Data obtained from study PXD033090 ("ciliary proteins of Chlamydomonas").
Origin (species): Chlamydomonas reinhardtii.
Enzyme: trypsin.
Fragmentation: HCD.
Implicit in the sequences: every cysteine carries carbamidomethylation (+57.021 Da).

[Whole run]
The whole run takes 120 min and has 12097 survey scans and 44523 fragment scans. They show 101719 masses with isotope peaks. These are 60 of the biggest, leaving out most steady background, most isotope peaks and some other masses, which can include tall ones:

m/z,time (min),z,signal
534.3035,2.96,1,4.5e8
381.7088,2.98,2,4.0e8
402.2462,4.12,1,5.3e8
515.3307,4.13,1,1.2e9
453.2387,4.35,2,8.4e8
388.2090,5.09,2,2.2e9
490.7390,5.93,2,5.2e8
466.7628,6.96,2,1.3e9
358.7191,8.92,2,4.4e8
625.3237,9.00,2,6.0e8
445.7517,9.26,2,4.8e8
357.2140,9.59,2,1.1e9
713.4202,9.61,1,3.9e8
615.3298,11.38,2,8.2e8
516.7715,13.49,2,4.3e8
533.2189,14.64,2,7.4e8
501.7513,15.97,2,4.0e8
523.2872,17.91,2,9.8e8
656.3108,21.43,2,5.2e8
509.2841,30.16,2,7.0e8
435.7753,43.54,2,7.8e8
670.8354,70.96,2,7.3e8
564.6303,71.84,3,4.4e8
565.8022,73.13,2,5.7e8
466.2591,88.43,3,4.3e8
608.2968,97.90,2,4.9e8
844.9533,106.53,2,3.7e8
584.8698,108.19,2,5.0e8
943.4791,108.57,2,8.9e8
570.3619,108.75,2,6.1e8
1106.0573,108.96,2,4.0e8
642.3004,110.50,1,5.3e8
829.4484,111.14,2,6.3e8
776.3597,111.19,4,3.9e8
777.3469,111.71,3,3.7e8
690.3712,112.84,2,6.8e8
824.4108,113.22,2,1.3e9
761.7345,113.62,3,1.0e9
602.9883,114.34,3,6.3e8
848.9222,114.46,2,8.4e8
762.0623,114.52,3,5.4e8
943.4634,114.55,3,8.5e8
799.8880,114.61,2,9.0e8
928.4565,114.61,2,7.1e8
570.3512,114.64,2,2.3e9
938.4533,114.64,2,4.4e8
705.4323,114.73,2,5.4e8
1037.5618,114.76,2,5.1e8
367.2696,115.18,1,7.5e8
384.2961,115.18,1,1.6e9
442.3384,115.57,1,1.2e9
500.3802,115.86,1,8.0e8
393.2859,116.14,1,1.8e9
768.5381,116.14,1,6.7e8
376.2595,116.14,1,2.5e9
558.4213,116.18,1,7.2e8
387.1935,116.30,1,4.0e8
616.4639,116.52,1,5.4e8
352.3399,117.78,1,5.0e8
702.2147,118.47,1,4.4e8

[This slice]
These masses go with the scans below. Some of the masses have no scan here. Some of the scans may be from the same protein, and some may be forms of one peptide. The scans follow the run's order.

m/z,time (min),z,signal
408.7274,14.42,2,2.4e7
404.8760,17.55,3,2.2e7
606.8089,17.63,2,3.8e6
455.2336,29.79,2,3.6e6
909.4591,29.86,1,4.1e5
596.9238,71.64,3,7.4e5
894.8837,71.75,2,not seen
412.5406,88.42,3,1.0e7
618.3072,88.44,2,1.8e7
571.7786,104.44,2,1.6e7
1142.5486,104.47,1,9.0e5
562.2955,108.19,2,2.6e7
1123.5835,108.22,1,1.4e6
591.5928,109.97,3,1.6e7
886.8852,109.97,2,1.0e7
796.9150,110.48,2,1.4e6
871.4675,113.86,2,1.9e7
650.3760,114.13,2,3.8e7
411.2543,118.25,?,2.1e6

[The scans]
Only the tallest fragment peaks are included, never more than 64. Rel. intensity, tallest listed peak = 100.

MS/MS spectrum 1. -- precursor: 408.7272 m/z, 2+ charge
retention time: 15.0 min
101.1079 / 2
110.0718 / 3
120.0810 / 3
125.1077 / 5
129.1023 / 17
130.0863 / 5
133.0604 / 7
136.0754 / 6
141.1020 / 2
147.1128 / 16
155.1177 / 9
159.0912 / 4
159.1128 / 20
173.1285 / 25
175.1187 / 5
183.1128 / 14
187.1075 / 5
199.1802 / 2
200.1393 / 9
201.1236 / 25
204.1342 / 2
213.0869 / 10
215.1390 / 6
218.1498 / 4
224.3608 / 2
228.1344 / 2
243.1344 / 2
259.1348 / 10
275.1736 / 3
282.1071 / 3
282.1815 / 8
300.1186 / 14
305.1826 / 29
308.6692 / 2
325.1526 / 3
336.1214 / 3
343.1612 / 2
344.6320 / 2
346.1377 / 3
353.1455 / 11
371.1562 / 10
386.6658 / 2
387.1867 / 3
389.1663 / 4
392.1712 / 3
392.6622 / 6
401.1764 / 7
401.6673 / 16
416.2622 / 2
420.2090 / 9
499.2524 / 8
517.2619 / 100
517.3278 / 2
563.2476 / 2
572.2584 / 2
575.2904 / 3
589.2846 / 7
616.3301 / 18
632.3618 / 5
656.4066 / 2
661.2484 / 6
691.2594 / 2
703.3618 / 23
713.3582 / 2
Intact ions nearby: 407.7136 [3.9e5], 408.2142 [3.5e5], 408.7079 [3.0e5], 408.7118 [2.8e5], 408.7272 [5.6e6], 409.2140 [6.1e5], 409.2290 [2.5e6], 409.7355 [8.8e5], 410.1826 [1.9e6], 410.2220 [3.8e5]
Call: LSVPDSAK
Chance of being right: 0.99
Other candidates: n/a
Source protein: Dynein beta chain, flagellar outer arm (ODA4, Q39565)
Explained peaks:
101.1079 / 2 [imm K]
110.0718 / 3 [none]
120.0810 / 3 [none]
125.1077 / 5 [none]
129.1023 / 17 [y1-H2O]
130.0863 / 5 [y1-NH3]
133.0604 / 7 [none]
136.0754 / 6 [none]
141.1020 / 2 [none]
147.1128 / 16 [y1]
155.1177 / 9 [none]
159.0912 / 4 [none]
159.1128 / 20 [SV-CO internal]
173.1285 / 25 [a2]
175.1187 / 5 [none]
183.1128 / 14 [b2-H2O]
187.1075 / 5 [SV internal]
199.1802 / 2 [none]
200.1393 / 9 [y2-H2O]
201.1236 / 25 [b2]
204.1342 / 2 [none]
213.0869 / 10 [PD internal]
215.1390 / 6 [none]
218.1498 / 4 [y2]
224.3608 / 2 [none]
228.1344 / 2 [none]
243.1344 / 2 [none]
259.1348 / 10 [y5 2+]
275.1736 / 3 [none]
282.1071 / 3 [PDS-H2O internal]
282.1815 / 8 [b3-H2O]
300.1186 / 14 [PDS internal]
305.1826 / 29 [y3]
308.6692 / 2 [y6 2+]
325.1526 / 3 [none]
336.1214 / 3 [none]
343.1612 / 2 [none]
344.6320 / 2 [none]
346.1377 / 3 [none]
353.1455 / 11 [none]
371.1562 / 10 [PDSA internal]
386.6658 / 2 [none]
387.1867 / 3 [none]
389.1663 / 4 [none]
392.1712 / 3 [none]
392.6622 / 6 [none]
401.1764 / 7 [none]
401.6673 / 16 [none]
416.2622 / 2 [none]
420.2090 / 9 [y4]
499.2524 / 8 [y5-H2O]
517.2619 / 100 [y5]
517.3278 / 2 [none]
563.2476 / 2 [none]
572.2584 / 2 [none]
575.2904 / 3 [none]
589.2846 / 7 [none]
616.3301 / 18 [y6]
632.3618 / 5 [none]
656.4066 / 2 [none]
661.2484 / 6 [none]
691.2594 / 2 [none]
703.3618 / 23 [y7]
713.3582 / 2 [none]

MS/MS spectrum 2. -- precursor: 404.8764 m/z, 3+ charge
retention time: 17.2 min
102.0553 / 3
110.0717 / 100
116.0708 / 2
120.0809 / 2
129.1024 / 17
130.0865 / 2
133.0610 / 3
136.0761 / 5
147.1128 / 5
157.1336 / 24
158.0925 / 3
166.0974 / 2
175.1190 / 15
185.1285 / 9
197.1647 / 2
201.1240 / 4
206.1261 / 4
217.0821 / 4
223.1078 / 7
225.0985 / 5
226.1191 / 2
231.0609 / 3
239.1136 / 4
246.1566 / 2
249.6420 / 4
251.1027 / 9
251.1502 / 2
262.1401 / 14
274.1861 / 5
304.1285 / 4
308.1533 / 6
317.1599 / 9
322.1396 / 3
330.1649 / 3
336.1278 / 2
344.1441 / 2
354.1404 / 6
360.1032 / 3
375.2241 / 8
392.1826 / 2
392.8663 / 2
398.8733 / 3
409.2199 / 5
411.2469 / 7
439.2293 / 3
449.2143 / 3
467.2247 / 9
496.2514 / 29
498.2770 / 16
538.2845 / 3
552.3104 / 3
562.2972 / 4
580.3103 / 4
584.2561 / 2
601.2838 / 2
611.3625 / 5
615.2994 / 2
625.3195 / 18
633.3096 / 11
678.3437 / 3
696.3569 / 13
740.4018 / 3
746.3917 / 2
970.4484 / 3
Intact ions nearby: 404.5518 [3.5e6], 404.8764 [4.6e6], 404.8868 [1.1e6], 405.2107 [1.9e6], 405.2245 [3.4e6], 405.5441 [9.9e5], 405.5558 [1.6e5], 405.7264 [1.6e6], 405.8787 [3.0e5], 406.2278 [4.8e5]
Call: HTDLLHSYAR
Chance of being right: 0.99
Other candidates: n/a
Source protein: Dynein beta chain, flagellar outer arm (ODA4, Q39565)
Explained peaks:
102.0553 / 3 [none]
110.0717 / 100 [imm H]
116.0708 / 2 [none]
120.0809 / 2 [none]
129.1024 / 17 [none]
130.0865 / 2 [none]
133.0610 / 3 [none]
136.0761 / 5 [imm Y]
147.1128 / 5 [none]
157.1336 / 24 [none]
158.0925 / 3 [y1-NH3]
166.0974 / 2 [none]
175.1190 / 15 [y1]
185.1285 / 9 [none]
197.1647 / 2 [none]
201.1240 / 4 [none]
206.1261 / 4 [none]
217.0821 / 4 [TD internal]
223.1078 / 7 [SY-CO internal]
225.0985 / 5 [HS internal]
226.1191 / 2 [none]
231.0609 / 3 [none]
239.1136 / 4 [b2]
246.1566 / 2 [y2]
249.6420 / 4 [none]
251.1027 / 9 [SY internal]
251.1502 / 2 [LH internal]
262.1401 / 14 [none]
274.1861 / 5 [none]
304.1285 / 4 [SYA-H2O internal]
308.1533 / 6 [y5-H2O 2+]
317.1599 / 9 [y5 2+]
322.1396 / 3 [SYA internal]
330.1649 / 3 [TDL internal]
336.1278 / 2 [b3-H2O]
344.1441 / 2 [none]
354.1404 / 6 [b3]
360.1032 / 3 [none]
375.2241 / 8 [none]
392.1826 / 2 [none]
392.8663 / 2 [none]
398.8733 / 3 [prec-H2O 3+]
409.2199 / 5 [y3]
411.2469 / 7 [none]
439.2293 / 3 [a4]
449.2143 / 3 [b4-H2O]
467.2247 / 9 [b4]
496.2514 / 29 [y4]
498.2770 / 16 [none]
538.2845 / 3 [y9 2+]
552.3104 / 3 [a5]
562.2972 / 4 [b5-H2O]
580.3103 / 4 [b5]
584.2561 / 2 [none]
601.2838 / 2 [none]
611.3625 / 5 [none]
615.2994 / 2 [y5-H2O]
625.3195 / 18 [none]
633.3096 / 11 [y5]
678.3437 / 3 [none]
696.3569 / 13 [none]
740.4018 / 3 [none]
746.3917 / 2 [y6]
970.4484 / 3 [none]

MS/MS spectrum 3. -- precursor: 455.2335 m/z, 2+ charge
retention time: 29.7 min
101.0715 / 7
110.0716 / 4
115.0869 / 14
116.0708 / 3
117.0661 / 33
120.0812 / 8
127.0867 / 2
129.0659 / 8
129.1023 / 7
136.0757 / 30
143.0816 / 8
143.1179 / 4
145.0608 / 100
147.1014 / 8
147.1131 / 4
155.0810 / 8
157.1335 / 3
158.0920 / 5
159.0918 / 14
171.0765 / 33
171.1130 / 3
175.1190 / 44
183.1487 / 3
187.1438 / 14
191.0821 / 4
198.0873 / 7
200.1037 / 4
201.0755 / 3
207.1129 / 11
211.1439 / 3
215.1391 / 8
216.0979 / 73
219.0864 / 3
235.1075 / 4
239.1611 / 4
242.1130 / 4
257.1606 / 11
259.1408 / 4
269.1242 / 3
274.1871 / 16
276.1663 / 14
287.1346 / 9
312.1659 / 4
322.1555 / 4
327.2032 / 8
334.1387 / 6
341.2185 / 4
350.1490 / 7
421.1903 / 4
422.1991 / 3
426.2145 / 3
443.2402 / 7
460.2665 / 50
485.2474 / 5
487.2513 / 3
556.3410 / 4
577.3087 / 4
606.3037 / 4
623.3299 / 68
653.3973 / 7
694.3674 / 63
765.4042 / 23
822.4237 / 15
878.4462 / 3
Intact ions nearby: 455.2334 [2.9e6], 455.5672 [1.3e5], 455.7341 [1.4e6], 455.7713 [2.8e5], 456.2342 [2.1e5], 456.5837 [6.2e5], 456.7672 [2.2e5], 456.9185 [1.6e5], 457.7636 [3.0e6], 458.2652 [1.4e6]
Call: SGAAYWVR
Chance of being right: 0.99
Other candidates: n/a
Source protein: Dynein beta chain, flagellar outer arm (ODA4, Q39565)
Explained peaks:
101.0715 / 7 [GA-CO internal]
110.0716 / 4 [none]
115.0869 / 14 [AA-CO internal]
116.0708 / 3 [none]
117.0661 / 33 [a2]
120.0812 / 8 [none]
127.0867 / 2 [none]
129.0659 / 8 [GA internal]
129.1023 / 7 [none]
136.0757 / 30 [imm Y]
143.0816 / 8 [AA internal]
143.1179 / 4 [none]
145.0608 / 100 [b2]
147.1014 / 8 [none]
147.1131 / 4 [none]
155.0810 / 8 [none]
157.1335 / 3 [none]
158.0920 / 5 [y1-NH3]
159.0918 / 14 [imm W]
171.0765 / 33 [none]
171.1130 / 3 [none]
175.1190 / 44 [y1]
183.1487 / 3 [none]
187.1438 / 14 [none]
191.0821 / 4 [none]
198.0873 / 7 [b3-H2O]
200.1037 / 4 [GAA internal]
201.0755 / 3 [none]
207.1129 / 11 [AY-CO internal]
211.1439 / 3 [none]
215.1391 / 8 [none]
216.0979 / 73 [b3]
219.0864 / 3 [none]
235.1075 / 4 [AY internal]
239.1611 / 4 [none]
242.1130 / 4 [none]
257.1606 / 11 [y2-NH3]
259.1408 / 4 [a4]
269.1242 / 3 [b4-H2O]
274.1871 / 16 [y2]
276.1663 / 14 [none]
287.1346 / 9 [b4]
312.1659 / 4 [y4 2+]
322.1555 / 4 [YW-CO internal]
327.2032 / 8 [none]
334.1387 / 6 [none]
341.2185 / 4 [none]
350.1490 / 7 [YW internal]
421.1903 / 4 [AYW internal]
422.1991 / 3 [none]
426.2145 / 3 [none]
443.2402 / 7 [y3-NH3]
460.2665 / 50 [y3]
485.2474 / 5 [none]
487.2513 / 3 [none]
556.3410 / 4 [none]
577.3087 / 4 [none]
606.3037 / 4 [y4-NH3]
623.3299 / 68 [y4]
653.3973 / 7 [none]
694.3674 / 63 [y5]
765.4042 / 23 [y6]
822.4237 / 15 [y7]
878.4462 / 3 [none]

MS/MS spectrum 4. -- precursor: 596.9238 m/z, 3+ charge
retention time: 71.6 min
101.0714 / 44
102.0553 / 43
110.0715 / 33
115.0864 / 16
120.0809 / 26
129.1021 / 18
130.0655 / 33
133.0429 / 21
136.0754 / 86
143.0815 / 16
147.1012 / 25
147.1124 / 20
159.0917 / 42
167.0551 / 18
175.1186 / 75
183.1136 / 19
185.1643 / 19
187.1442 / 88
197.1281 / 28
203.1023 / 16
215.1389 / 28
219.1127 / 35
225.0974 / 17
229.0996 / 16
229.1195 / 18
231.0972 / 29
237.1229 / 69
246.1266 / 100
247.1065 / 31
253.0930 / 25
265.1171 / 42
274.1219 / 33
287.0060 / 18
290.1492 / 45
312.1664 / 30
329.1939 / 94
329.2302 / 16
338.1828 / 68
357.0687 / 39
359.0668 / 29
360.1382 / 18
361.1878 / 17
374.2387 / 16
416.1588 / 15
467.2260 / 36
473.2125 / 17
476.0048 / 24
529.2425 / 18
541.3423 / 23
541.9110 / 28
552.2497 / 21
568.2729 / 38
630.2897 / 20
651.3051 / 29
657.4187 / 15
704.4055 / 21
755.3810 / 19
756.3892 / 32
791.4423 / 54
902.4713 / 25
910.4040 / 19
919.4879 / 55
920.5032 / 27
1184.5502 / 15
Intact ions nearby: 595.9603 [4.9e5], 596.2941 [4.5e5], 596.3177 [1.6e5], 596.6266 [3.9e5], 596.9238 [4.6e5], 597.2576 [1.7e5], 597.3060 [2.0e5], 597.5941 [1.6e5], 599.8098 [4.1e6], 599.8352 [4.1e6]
Call: TYDHLWEEM[Oxidation]TEYR
Chance of being right: 0.99
Other candidates: n/a
Source protein: Dynein beta chain, flagellar outer arm (ODA4, Q39565)
Explained peaks:
101.0714 / 44 [none]
102.0553 / 43 [imm E]
110.0715 / 33 [imm H]
115.0864 / 16 [none]
120.0809 / 26 [none]
129.1021 / 18 [none]
130.0655 / 33 [none]
133.0429 / 21 [none]
136.0754 / 86 [imm Y]
143.0815 / 16 [none]
147.1012 / 25 [none]
147.1124 / 20 [none]
159.0917 / 42 [imm W]
167.0551 / 18 [none]
175.1186 / 75 [y1]
183.1136 / 19 [none]
185.1643 / 19 [none]
187.1442 / 88 [none]
197.1281 / 28 [none]
203.1023 / 16 [none]
215.1389 / 28 [none]
219.1127 / 35 [none]
225.0974 / 17 [none]
229.0996 / 16 [none]
229.1195 / 18 [none]
231.0972 / 29 [none]
237.1229 / 69 [a2]
246.1266 / 100 [none]
247.1065 / 31 [b2-H2O]
253.0930 / 25 [none]
265.1171 / 42 [b2]
274.1219 / 33 [none]
287.0060 / 18 [none]
290.1492 / 45 [none]
312.1664 / 30 [none]
329.1939 / 94 [none]
329.2302 / 16 [none]
338.1828 / 68 [y2]
357.0687 / 39 [none]
359.0668 / 29 [none]
360.1382 / 18 [none]
361.1878 / 17 [none]
374.2387 / 16 [none]
416.1588 / 15 [YDH internal]
467.2260 / 36 [y3]
473.2125 / 17 [b7 2+]
476.0048 / 24 [none]
529.2425 / 18 [YDHL internal]
541.3423 / 23 [none]
541.9110 / 28 [none]
552.2497 / 21 [none]
568.2729 / 38 [y4]
630.2897 / 20 [b5]
651.3051 / 29 [none]
657.4187 / 15 [none]
704.4055 / 21 [none]
755.3810 / 19 [none]
756.3892 / 32 [none]
791.4423 / 54 [none]
902.4713 / 25 [none]
910.4040 / 19 [none]
919.4879 / 55 [none]
920.5032 / 27 [none]
1184.5502 / 15 [none]

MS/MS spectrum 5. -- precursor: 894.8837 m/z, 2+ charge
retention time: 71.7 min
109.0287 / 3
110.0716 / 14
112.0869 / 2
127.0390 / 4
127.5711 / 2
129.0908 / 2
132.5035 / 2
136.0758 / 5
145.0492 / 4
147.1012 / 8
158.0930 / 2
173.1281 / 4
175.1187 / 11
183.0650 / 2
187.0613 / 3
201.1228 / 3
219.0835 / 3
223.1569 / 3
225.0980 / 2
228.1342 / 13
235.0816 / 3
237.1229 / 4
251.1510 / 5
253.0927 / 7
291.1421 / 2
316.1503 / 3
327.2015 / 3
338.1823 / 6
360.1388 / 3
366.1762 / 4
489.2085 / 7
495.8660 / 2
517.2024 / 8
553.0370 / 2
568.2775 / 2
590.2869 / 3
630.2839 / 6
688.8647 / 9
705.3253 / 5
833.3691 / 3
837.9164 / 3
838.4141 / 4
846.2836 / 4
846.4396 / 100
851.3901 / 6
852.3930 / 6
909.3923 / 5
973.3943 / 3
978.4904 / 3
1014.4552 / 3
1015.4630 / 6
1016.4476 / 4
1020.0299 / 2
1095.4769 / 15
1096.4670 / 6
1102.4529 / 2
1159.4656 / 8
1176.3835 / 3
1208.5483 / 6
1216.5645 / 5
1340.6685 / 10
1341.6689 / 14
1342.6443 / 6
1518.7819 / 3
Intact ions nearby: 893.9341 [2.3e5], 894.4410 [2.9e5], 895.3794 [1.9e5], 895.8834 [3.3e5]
Same neutral mass as scan 4, in a different charge state and at about the same time. Recurring here: scan 4's b5, y1, y2 and y4.
Call: TYDHLWEEM[Oxidation]TEYR
Chance of being right: 0.99
Other candidates: n/a
Source protein: Dynein beta chain, flagellar outer arm (ODA4, Q39565)
Explained peaks:
109.0287 / 3 [none]
110.0716 / 14 [imm H]
112.0869 / 2 [imm R-NH3]
127.0390 / 4 [none]
127.5711 / 2 [none]
129.0908 / 2 [none]
132.5035 / 2 [none]
136.0758 / 5 [imm Y]
145.0492 / 4 [none]
147.1012 / 8 [none]
158.0930 / 2 [y1-NH3]
173.1281 / 4 [none]
175.1187 / 11 [y1]
183.0650 / 2 [none]
187.0613 / 3 [none]
201.1228 / 3 [none]
219.0835 / 3 [none]
223.1569 / 3 [none]
225.0980 / 2 [none]
228.1342 / 13 [none]
235.0816 / 3 [none]
237.1229 / 4 [a2]
251.1510 / 5 [none]
253.0927 / 7 [none]
291.1421 / 2 [none]
316.1503 / 3 [none]
327.2015 / 3 [none]
338.1823 / 6 [y2]
360.1388 / 3 [none]
366.1762 / 4 [none]
489.2085 / 7 [a4]
495.8660 / 2 [none]
517.2024 / 8 [b4]
553.0370 / 2 [none]
568.2775 / 2 [y4]
590.2869 / 3 [none]
630.2839 / 6 [b5]
688.8647 / 9 [none]
705.3253 / 5 [y10 2+]
833.3691 / 3 [none]
837.9164 / 3 [none]
838.4141 / 4 [none]
846.2836 / 4 [none]
846.4396 / 100 [none]
851.3901 / 6 [none]
852.3930 / 6 [none]
909.3923 / 5 [y7-CH4SO]
973.3943 / 3 [y7]
978.4904 / 3 [none]
1014.4552 / 3 [none]
1015.4630 / 6 [none]
1016.4476 / 4 [none]
1020.0299 / 2 [none]
1095.4769 / 15 [y8-CH4SO]
1096.4670 / 6 [none]
1102.4529 / 2 [none]
1159.4656 / 8 [y8]
1176.3835 / 3 [none]
1208.5483 / 6 [none]
1216.5645 / 5 [none]
1340.6685 / 10 [none]
1341.6689 / 14 [none]
1342.6443 / 6 [none]
1518.7819 / 3 [none]

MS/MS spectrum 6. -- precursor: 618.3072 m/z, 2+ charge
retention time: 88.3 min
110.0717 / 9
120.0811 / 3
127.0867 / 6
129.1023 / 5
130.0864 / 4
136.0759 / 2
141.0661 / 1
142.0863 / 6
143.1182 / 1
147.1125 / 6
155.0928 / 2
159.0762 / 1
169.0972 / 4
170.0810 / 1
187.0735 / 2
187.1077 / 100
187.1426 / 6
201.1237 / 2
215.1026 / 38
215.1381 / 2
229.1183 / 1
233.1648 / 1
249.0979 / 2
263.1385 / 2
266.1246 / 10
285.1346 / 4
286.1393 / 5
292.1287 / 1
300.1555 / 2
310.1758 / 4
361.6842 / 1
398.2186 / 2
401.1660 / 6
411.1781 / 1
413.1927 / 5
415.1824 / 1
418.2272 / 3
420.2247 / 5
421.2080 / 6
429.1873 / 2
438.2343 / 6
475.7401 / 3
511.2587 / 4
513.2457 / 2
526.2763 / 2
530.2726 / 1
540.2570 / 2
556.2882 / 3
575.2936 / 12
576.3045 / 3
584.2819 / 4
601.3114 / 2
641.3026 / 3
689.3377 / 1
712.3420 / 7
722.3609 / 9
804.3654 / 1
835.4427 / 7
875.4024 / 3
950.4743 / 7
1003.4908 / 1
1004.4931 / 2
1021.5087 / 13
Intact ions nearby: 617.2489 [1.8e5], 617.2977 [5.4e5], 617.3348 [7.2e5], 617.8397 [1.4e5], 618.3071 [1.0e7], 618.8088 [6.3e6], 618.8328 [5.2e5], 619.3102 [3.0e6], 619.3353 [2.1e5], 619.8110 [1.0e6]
Call: DVADLFHQYK
Chance of being right: 0.99
Other candidates: n/a
Source protein: Dynein beta chain, flagellar outer arm (ODA4, Q39565)
Explained peaks:
110.0717 / 9 [imm H]
120.0811 / 3 [imm F]
127.0867 / 6 [none]
129.1023 / 5 [y1-H2O]
130.0864 / 4 [y1-NH3]
136.0759 / 2 [imm Y]
141.0661 / 1 [none]
142.0863 / 6 [none]
143.1182 / 1 [none]
147.1125 / 6 [y1]
155.0928 / 2 [none]
159.0762 / 1 [none]
169.0972 / 4 [none]
170.0810 / 1 [none]
187.0735 / 2 [none]
187.1077 / 100 [a2]
187.1426 / 6 [none]
201.1237 / 2 [DL-CO internal]
215.1026 / 38 [b2]
215.1381 / 2 [none]
229.1183 / 1 [DL internal]
233.1648 / 1 [none]
249.0979 / 2 [none]
263.1385 / 2 [none]
266.1246 / 10 [HQ internal]
285.1346 / 4 [FH internal]
286.1393 / 5 [b3]
292.1287 / 1 [QY internal]
300.1555 / 2 [ADL internal]
310.1758 / 4 [y2]
361.6842 / 1 [y5 2+]
398.2186 / 2 [LFH internal]
401.1660 / 6 [b4]
411.1781 / 1 [none]
413.1927 / 5 [FHQ internal]
415.1824 / 1 [none]
418.2272 / 3 [y6 2+]
420.2247 / 5 [y3-H2O]
421.2080 / 6 [y3-NH3]
429.1873 / 2 [HQY internal]
438.2343 / 6 [y3]
475.7401 / 3 [y7 2+]
511.2587 / 4 [y8 2+]
513.2457 / 2 [DLFH internal]
526.2763 / 2 [LFHQ internal]
530.2726 / 1 [none]
540.2570 / 2 [none]
556.2882 / 3 [none]
575.2936 / 12 [y4]
576.3045 / 3 [none]
584.2819 / 4 [none]
601.3114 / 2 [none]
641.3026 / 3 [none]
689.3377 / 1 [none]
712.3420 / 7 [none]
722.3609 / 9 [y5]
804.3654 / 1 [none]
835.4427 / 7 [y6]
875.4024 / 3 [none]
950.4743 / 7 [y7]
1003.4908 / 1 [y8-H2O]
1004.4931 / 2 [none]
1021.5087 / 13 [y8]

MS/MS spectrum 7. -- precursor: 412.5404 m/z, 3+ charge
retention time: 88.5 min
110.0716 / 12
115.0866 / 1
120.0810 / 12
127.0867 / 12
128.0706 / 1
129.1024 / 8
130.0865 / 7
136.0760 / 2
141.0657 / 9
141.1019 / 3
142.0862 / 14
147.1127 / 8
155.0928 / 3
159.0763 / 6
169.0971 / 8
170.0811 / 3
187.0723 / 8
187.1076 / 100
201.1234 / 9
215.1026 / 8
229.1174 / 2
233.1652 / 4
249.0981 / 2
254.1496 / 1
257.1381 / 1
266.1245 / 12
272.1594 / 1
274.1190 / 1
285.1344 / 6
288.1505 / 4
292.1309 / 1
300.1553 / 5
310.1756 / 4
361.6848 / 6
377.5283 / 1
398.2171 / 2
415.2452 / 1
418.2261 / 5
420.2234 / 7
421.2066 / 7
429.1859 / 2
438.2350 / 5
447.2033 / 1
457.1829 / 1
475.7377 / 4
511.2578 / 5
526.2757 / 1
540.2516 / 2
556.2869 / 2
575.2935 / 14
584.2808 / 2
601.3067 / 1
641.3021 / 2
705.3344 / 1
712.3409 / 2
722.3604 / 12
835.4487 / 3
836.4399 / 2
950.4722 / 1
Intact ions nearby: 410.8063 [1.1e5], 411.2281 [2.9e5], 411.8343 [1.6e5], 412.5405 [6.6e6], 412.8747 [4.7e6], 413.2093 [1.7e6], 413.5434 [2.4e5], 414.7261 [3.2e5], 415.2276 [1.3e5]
The same neutral mass as scan 6, at another charge and at about the same time. The peaks in common include scan 6's y4, y5, y5 2+, y6, y6 2+, y7, y7 2+ and y8 2+.
Call: DVADLFHQYK
Chance of being right: 0.99
Other candidates: n/a
Source protein: Dynein beta chain, flagellar outer arm (ODA4, Q39565)
Explained peaks:
110.0716 / 12 [imm H]
115.0866 / 1 [none]
120.0810 / 12 [imm F]
127.0867 / 12 [none]
128.0706 / 1 [none]
129.1024 / 8 [y1-H2O]
130.0865 / 7 [y1-NH3]
136.0760 / 2 [imm Y]
141.0657 / 9 [none]
141.1019 / 3 [none]
142.0862 / 14 [none]
147.1127 / 8 [y1]
155.0928 / 3 [none]
159.0763 / 6 [AD-CO internal]
169.0971 / 8 [none]
170.0811 / 3 [none]
187.0723 / 8 [AD internal]
187.1076 / 100 [a2]
201.1234 / 9 [DL-CO internal]
215.1026 / 8 [b2]
229.1174 / 2 [DL internal]
233.1652 / 4 [none]
249.0981 / 2 [none]
254.1496 / 1 [none]
257.1381 / 1 [FH-CO internal]
266.1245 / 12 [HQ internal]
272.1594 / 1 [none]
274.1190 / 1 [none]
285.1344 / 6 [FH internal]
288.1505 / 4 [y4 2+]
292.1309 / 1 [QY internal]
300.1553 / 5 [ADL internal]
310.1756 / 4 [y2]
361.6848 / 6 [y5 2+]
377.5283 / 1 [none]
398.2171 / 2 [LFH internal]
415.2452 / 1 [none]
418.2261 / 5 [y6 2+]
420.2234 / 7 [y3-H2O]
421.2066 / 7 [y3-NH3]
429.1859 / 2 [HQY internal]
438.2350 / 5 [y3]
447.2033 / 1 [none]
457.1829 / 1 [none]
475.7377 / 4 [y7 2+]
511.2578 / 5 [y8 2+]
526.2757 / 1 [LFHQ internal]
540.2516 / 2 [none]
556.2869 / 2 [none]
575.2935 / 14 [y4]
584.2808 / 2 [none]
601.3067 / 1 [none]
641.3021 / 2 [none]
705.3344 / 1 [y5-NH3]
712.3409 / 2 [none]
722.3604 / 12 [y5]
835.4487 / 3 [y6]
836.4399 / 2 [none]
950.4722 / 1 [y7]

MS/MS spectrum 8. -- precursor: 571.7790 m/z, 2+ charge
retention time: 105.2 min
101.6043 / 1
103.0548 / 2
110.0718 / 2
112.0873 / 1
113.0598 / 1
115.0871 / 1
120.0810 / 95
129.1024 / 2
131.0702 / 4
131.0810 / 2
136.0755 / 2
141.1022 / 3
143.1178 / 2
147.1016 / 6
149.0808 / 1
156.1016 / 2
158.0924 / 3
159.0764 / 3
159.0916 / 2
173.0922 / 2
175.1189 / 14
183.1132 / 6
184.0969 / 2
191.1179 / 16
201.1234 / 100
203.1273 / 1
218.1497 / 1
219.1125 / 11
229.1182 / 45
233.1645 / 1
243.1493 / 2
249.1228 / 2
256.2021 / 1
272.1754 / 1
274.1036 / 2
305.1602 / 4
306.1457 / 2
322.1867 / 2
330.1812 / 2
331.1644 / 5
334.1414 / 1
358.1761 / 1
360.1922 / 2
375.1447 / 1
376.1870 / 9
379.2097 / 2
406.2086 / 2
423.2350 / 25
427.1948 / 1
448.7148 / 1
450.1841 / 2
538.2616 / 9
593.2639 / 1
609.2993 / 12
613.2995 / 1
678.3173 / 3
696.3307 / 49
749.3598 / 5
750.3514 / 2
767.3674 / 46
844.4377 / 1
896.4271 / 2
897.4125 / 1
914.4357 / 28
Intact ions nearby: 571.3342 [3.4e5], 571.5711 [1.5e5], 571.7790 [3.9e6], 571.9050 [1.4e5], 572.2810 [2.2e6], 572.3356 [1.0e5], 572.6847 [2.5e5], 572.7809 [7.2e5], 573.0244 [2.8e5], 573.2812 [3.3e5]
Call: DLFASADTFR
Chance of being right: 0.99
Other candidates: n/a
Source protein: Dynein beta chain, flagellar outer arm (ODA4, Q39565)
Explained peaks:
101.6043 / 1 [none]
103.0548 / 2 [none]
110.0718 / 2 [none]
112.0873 / 1 [imm R-NH3]
113.0598 / 1 [none]
115.0871 / 1 [none]
120.0810 / 95 [imm F]
129.1024 / 2 [none]
131.0702 / 4 [none]
131.0810 / 2 [AS-CO internal]
136.0755 / 2 [none]
141.1022 / 3 [none]
143.1178 / 2 [none]
147.1016 / 6 [none]
149.0808 / 1 [none]
156.1016 / 2 [none]
158.0924 / 3 [y1-NH3]
159.0764 / 3 [AS internal]
159.0916 / 2 [none]
173.0922 / 2 [none]
175.1189 / 14 [y1]
183.1132 / 6 [none]
184.0969 / 2 [none]
191.1179 / 16 [FA-CO internal]
201.1234 / 100 [a2]
203.1273 / 1 [none]
218.1497 / 1 [none]
219.1125 / 11 [FA internal]
229.1182 / 45 [b2]
233.1645 / 1 [none]
243.1493 / 2 [none]
249.1228 / 2 [TF internal]
256.2021 / 1 [none]
272.1754 / 1 [none]
274.1036 / 2 [SAD internal]
305.1602 / 4 [y2-NH3]
306.1457 / 2 [FAS internal]
322.1867 / 2 [y2]
330.1812 / 2 [none]
331.1644 / 5 [none]
334.1414 / 1 [none]
358.1761 / 1 [b3-H2O]
360.1922 / 2 [none]
375.1447 / 1 [none]
376.1870 / 9 [b3]
379.2097 / 2 [none]
406.2086 / 2 [y3-NH3]
423.2350 / 25 [y3]
427.1948 / 1 [none]
448.7148 / 1 [y8-H2O 2+]
450.1841 / 2 [none]
538.2616 / 9 [y4]
593.2639 / 1 [none]
609.2993 / 12 [y5]
613.2995 / 1 [none]
678.3173 / 3 [y6-H2O]
696.3307 / 49 [y6]
749.3598 / 5 [y7-H2O]
750.3514 / 2 [none]
767.3674 / 46 [y7]
844.4377 / 1 [none]
896.4271 / 2 [y8-H2O]
897.4125 / 1 [y8-NH3]
914.4357 / 28 [y8]

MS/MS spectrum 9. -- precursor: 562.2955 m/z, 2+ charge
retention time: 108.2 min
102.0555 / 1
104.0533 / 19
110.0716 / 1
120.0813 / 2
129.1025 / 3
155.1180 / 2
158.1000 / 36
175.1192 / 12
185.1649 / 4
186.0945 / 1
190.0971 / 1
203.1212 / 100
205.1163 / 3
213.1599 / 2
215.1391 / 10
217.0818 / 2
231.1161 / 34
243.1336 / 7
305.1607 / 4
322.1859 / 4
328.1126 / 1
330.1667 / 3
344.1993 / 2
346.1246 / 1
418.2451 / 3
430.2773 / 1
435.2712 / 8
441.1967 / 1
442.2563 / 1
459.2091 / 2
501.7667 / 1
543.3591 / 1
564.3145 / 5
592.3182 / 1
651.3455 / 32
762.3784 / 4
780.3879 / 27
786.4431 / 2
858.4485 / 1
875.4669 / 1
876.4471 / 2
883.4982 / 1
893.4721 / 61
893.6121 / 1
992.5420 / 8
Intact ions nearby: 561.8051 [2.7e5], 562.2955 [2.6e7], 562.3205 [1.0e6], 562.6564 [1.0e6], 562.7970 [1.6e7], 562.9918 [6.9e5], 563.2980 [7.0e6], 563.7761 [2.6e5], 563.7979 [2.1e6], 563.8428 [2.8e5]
Call: MVLESELFR
Chance of being right: 0.99
Other candidates: n/a
Source protein: Dynein beta chain, flagellar outer arm (ODA4, Q39565)
Explained peaks:
102.0555 / 1 [imm E]
104.0533 / 19 [imm M]
110.0716 / 1 [none]
120.0813 / 2 [imm F]
129.1025 / 3 [none]
155.1180 / 2 [none]
158.1000 / 36 [none]
175.1192 / 12 [y1]
185.1649 / 4 [VL-CO internal]
186.0945 / 1 [none]
190.0971 / 1 [none]
203.1212 / 100 [a2]
205.1163 / 3 [none]
213.1599 / 2 [VL internal]
215.1391 / 10 [LE-CO internal]
217.0818 / 2 [ES internal]
231.1161 / 34 [b2]
243.1336 / 7 [LE internal]
305.1607 / 4 [y2-NH3]
322.1859 / 4 [y2]
328.1126 / 1 [ESE-H2O internal]
330.1667 / 3 [LES internal]
344.1993 / 2 [b3]
346.1246 / 1 [ESE internal]
418.2451 / 3 [y3-NH3]
430.2773 / 1 [none]
435.2712 / 8 [y3]
441.1967 / 1 [none]
442.2563 / 1 [none]
459.2091 / 2 [LESE internal]
501.7667 / 1 [none]
543.3591 / 1 [none]
564.3145 / 5 [y4]
592.3182 / 1 [none]
651.3455 / 32 [y5]
762.3784 / 4 [y6-H2O]
780.3879 / 27 [y6]
786.4431 / 2 [none]
858.4485 / 1 [none]
875.4669 / 1 [y7-H2O]
876.4471 / 2 [y7-NH3]
883.4982 / 1 [none]
893.4721 / 61 [y7]
893.6121 / 1 [none]
992.5420 / 8 [y8]
Apparently also in the isolation window: GVAVHGAPLPGADLAALR [z=3] - 430.2773 -> y4; 543.3591 -> y5; 592.3182 -> b7; 786.4431 -> y8; 883.4982 -> y9

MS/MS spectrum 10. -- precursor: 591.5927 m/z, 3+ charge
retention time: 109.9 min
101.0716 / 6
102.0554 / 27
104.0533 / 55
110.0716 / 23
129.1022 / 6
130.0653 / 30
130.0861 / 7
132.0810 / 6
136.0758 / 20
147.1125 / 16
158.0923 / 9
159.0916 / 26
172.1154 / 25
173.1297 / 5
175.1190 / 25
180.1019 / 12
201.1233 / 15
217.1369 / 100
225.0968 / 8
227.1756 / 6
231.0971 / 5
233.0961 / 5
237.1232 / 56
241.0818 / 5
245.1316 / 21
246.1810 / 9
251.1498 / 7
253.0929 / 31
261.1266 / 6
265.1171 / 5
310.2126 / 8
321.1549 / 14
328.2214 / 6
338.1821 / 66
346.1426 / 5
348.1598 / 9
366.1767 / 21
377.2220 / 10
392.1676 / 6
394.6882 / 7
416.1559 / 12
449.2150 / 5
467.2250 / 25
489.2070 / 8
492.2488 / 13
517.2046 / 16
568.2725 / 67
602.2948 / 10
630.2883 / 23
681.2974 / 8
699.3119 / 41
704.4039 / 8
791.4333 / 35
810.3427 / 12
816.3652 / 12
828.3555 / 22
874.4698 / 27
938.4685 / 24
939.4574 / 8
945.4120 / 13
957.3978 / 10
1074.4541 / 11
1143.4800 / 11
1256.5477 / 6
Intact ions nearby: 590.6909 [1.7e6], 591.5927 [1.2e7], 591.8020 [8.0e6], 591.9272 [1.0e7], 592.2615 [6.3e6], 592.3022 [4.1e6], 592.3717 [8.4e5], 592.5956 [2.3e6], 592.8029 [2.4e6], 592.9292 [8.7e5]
Relative to scan 4, this peptide measures about 15.99 Da lighter. Shared peaks include scan 4's b2, b5, y1, y2, y3 and y4.
Call: TYDHLWEEMTEYR
Chance of being right: 0.99
Other candidates: n/a
Source protein: Dynein beta chain, flagellar outer arm (ODA4, Q39565)
Explained peaks:
101.0716 / 6 [none]
102.0554 / 27 [imm E]
104.0533 / 55 [imm M]
110.0716 / 23 [imm H]
129.1022 / 6 [none]
130.0653 / 30 [none]
130.0861 / 7 [none]
132.0810 / 6 [none]
136.0758 / 20 [imm Y]
147.1125 / 16 [none]
158.0923 / 9 [y1-NH3]
159.0916 / 26 [imm W]
172.1154 / 25 [none]
173.1297 / 5 [none]
175.1190 / 25 [y1]
180.1019 / 12 [none]
201.1233 / 15 [none]
217.1369 / 100 [none]
225.0968 / 8 [DH-CO internal]
227.1756 / 6 [none]
231.0971 / 5 [TE internal]
233.0961 / 5 [MT internal]
237.1232 / 56 [a2]
241.0818 / 5 [none]
245.1316 / 21 [none]
246.1810 / 9 [none]
251.1498 / 7 [HL internal]
253.0929 / 31 [DH internal]
261.1266 / 6 [none]
265.1171 / 5 [b2]
310.2126 / 8 [none]
321.1549 / 14 [y2-NH3]
328.2214 / 6 [none]
338.1821 / 66 [y2]
346.1426 / 5 [none]
348.1598 / 9 [none]
366.1767 / 21 [DHL internal]
377.2220 / 10 [none]
392.1676 / 6 [none]
394.6882 / 7 [none]
416.1559 / 12 [YDH internal]
449.2150 / 5 [y3-H2O]
467.2250 / 25 [y3]
489.2070 / 8 [a4]
492.2488 / 13 [none]
517.2046 / 16 [b4]
568.2725 / 67 [y4]
602.2948 / 10 [a5]
630.2883 / 23 [b5]
681.2974 / 8 [y5-H2O]
699.3119 / 41 [y5]
704.4039 / 8 [none]
791.4333 / 35 [none]
810.3427 / 12 [y6-H2O]
816.3652 / 12 [b6]
828.3555 / 22 [y6]
874.4698 / 27 [none]
938.4685 / 24 [none]
939.4574 / 8 [none]
945.4120 / 13 [b7]
957.3978 / 10 [y7]
1074.4541 / 11 [b8]
1143.4800 / 11 [y8]
1256.5477 / 6 [none]
Apparently also in the isolation window: MLM[Oxidation]SIVDMVK [z=2] - 147.1125 -> y1; 245.1316 -> b2; 246.1810 -> y2; 377.2220 -> y3; 392.1676 -> b3; 492.2488 -> y4; 704.4039 -> y6; 791.4333 -> y7; 938.4685 -> y8

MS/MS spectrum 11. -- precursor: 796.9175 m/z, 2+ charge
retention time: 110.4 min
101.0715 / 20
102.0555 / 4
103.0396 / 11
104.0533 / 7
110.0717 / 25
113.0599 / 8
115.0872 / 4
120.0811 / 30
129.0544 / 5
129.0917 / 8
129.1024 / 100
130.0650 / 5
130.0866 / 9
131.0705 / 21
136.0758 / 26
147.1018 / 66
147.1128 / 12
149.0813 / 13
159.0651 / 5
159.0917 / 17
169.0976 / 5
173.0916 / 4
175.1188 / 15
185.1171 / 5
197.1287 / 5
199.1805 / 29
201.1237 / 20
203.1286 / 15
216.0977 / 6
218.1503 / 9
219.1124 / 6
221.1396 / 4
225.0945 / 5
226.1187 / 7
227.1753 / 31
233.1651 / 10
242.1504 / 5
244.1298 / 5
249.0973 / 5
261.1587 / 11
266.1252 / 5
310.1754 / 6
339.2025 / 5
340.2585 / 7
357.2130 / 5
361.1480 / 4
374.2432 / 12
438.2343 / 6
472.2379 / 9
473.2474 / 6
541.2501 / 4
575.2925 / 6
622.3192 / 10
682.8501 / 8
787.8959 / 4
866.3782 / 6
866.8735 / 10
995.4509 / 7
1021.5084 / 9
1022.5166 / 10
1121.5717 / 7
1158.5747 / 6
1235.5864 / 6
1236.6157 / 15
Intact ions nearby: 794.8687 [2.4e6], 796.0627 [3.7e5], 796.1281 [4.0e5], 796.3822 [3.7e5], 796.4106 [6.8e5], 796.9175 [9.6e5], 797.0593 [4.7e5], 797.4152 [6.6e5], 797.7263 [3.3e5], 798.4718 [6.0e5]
Call: DLKDVADLFHQYK with an M+1 precursor
Chance of being right: 0.85
Other candidates: anything else (0.15)
Source protein: Dynein beta chain, flagellar outer arm (ODA4, Q39565)
Explained peaks:
101.0715 / 20 [imm Q]
102.0555 / 4 [none]
103.0396 / 11 [none]
104.0533 / 7 [none]
110.0717 / 25 [imm H]
113.0599 / 8 [none]
115.0872 / 4 [none]
120.0811 / 30 [imm F]
129.0544 / 5 [none]
129.0917 / 8 [none]
129.1024 / 100 [y1-H2O]
130.0650 / 5 [none]
130.0866 / 9 [y1-NH3]
131.0705 / 21 [none]
136.0758 / 26 [imm Y]
147.1018 / 66 [none]
147.1128 / 12 [y1]
149.0813 / 13 [none]
159.0651 / 5 [none]
159.0917 / 17 [none]
169.0976 / 5 [none]
173.0916 / 4 [none]
175.1188 / 15 [none]
185.1171 / 5 [none]
197.1287 / 5 [none]
199.1805 / 29 [none]
201.1237 / 20 [a2]
203.1286 / 15 [none]
216.0977 / 6 [none]
218.1503 / 9 [none]
219.1124 / 6 [none]
221.1396 / 4 [none]
225.0945 / 5 [none]
226.1187 / 7 [none]
227.1753 / 31 [none]
233.1651 / 10 [none]
242.1504 / 5 [none]
244.1298 / 5 [none]
249.0973 / 5 [none]
261.1587 / 11 [none]
266.1252 / 5 [none]
310.1754 / 6 [y2]
339.2025 / 5 [b3-H2O]
340.2585 / 7 [none]
357.2130 / 5 [b3]
361.1480 / 4 [none]
374.2432 / 12 [none]
438.2343 / 6 [y3]
472.2379 / 9 [b4]
473.2474 / 6 [none]
541.2501 / 4 [none]
575.2925 / 6 [y4]
622.3192 / 10 [none]
682.8501 / 8 [none]
787.8959 / 4 [prec-NH3 2+]
866.3782 / 6 [none]
866.8735 / 10 [none]
995.4509 / 7 [none]
1021.5084 / 9 [y8]
1022.5166 / 10 [y8 M+1]
1121.5717 / 7 [none]
1158.5747 / 6 [none]
1235.5864 / 6 [none]
1236.6157 / 15 [none]

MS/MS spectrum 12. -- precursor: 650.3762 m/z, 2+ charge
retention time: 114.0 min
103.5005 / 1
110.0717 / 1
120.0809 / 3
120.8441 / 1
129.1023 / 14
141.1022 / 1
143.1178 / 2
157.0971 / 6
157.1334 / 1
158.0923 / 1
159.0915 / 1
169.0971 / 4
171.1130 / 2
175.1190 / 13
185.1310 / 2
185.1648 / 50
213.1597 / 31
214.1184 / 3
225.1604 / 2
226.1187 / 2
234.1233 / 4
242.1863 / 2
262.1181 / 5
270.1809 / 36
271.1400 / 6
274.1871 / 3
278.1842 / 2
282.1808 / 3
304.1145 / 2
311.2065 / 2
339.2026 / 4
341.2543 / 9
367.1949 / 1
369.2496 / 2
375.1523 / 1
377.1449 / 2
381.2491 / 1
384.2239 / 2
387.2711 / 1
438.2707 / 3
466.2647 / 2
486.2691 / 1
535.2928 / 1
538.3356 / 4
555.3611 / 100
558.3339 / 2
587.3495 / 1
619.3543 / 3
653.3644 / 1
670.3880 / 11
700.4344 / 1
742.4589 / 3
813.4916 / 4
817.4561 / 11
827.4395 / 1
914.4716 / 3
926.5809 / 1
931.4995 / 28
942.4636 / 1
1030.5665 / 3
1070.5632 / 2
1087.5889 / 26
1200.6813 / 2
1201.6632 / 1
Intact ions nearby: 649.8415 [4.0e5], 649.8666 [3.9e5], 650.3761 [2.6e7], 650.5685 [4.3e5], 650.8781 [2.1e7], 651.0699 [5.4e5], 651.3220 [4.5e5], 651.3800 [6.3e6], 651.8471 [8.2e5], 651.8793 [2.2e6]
Call: VLGVNFDPALVR
Chance of being right: 0.99
Other candidates: n/a
Source protein: Dynein beta chain, flagellar outer arm (ODA4, Q39565)
Explained peaks:
103.5005 / 1 [none]
110.0717 / 1 [none]
120.0809 / 3 [imm F]
120.8441 / 1 [none]
129.1023 / 14 [GV-CO internal]
141.1022 / 1 [PA-CO internal]
143.1178 / 2 [LG-CO internal]
157.0971 / 6 [GV internal]
157.1334 / 1 [none]
158.0923 / 1 [y1-NH3]
159.0915 / 1 [none]
169.0971 / 4 [PA internal]
171.1130 / 2 [LG internal]
175.1190 / 13 [y1]
185.1310 / 2 [none]
185.1648 / 50 [a2]
213.1597 / 31 [b2]
214.1184 / 3 [VN internal]
225.1604 / 2 [none]
226.1187 / 2 [none]
234.1233 / 4 [NF-CO internal]
242.1863 / 2 [a3]
262.1181 / 5 [NF internal]
270.1809 / 36 [b3]
271.1400 / 6 [GVN internal]
274.1871 / 3 [y2]
278.1842 / 2 [none]
282.1808 / 3 [PAL internal]
304.1145 / 2 [none]
311.2065 / 2 [none]
339.2026 / 4 [none]
341.2543 / 9 [a4]
367.1949 / 1 [none]
369.2496 / 2 [b4]
375.1523 / 1 [none]
377.1449 / 2 [NFD internal]
381.2491 / 1 [PALV internal]
384.2239 / 2 [LGVN internal]
387.2711 / 1 [y3]
438.2707 / 3 [none]
466.2647 / 2 [b5-NH3]
486.2691 / 1 [none]
535.2928 / 1 [y10-H2O 2+]
538.3356 / 4 [y5-NH3]
555.3611 / 100 [y5]
558.3339 / 2 [none]
587.3495 / 1 [none]
619.3543 / 3 [none]
653.3644 / 1 [y6-NH3]
670.3880 / 11 [y6]
700.4344 / 1 [none]
742.4589 / 3 [none]
813.4916 / 4 [none]
817.4561 / 11 [y7]
827.4395 / 1 [none]
914.4716 / 3 [y8-NH3]
926.5809 / 1 [none]
931.4995 / 28 [y8]
942.4636 / 1 [none]
1030.5665 / 3 [y9]
1070.5632 / 2 [y10-NH3]
1087.5889 / 26 [y10]
1200.6813 / 2 [y11]
1201.6632 / 1 [none]

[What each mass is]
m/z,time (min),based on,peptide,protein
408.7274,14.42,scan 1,LSVPDSAK,ODA4
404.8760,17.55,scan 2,HTDLLHSYAR,ODA4
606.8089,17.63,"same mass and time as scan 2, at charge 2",HTDLLHSYAR,ODA4
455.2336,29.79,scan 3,SGAAYWVR,ODA4
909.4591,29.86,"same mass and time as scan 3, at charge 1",SGAAYWVR,ODA4
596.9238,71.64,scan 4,TYDHLWEEM[Oxidation]TEYR,ODA4
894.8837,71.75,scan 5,TYDHLWEEM[Oxidation]TEYR,ODA4
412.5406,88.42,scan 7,DVADLFHQYK,ODA4
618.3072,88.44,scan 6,DVADLFHQYK,ODA4
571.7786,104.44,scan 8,DLFASADTFR,ODA4
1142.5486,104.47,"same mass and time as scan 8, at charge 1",DLFASADTFR,ODA4
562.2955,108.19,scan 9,MVLESELFR,ODA4
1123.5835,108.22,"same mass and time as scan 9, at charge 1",MVLESELFR,ODA4
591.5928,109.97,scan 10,TYDHLWEEMTEYR,ODA4
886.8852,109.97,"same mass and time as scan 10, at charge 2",TYDHLWEEMTEYR,ODA4
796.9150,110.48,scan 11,DLKDVADLFHQYK with an M+1 precursor,ODA4
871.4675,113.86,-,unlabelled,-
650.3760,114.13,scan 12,VLGVNFDPALVR,ODA4
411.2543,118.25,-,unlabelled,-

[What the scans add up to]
- Scans 1, 2, 3, 4, 5, 6, 7, 8, 9, 10, 11 and 12: 9 peptides of Dynein beta chain, flagellar outer arm (ODA4, Q39565). These scans cover residues 549-571, 584-591, 610-618, 623-635, 671-682 and 724-741 of its 4568 residues.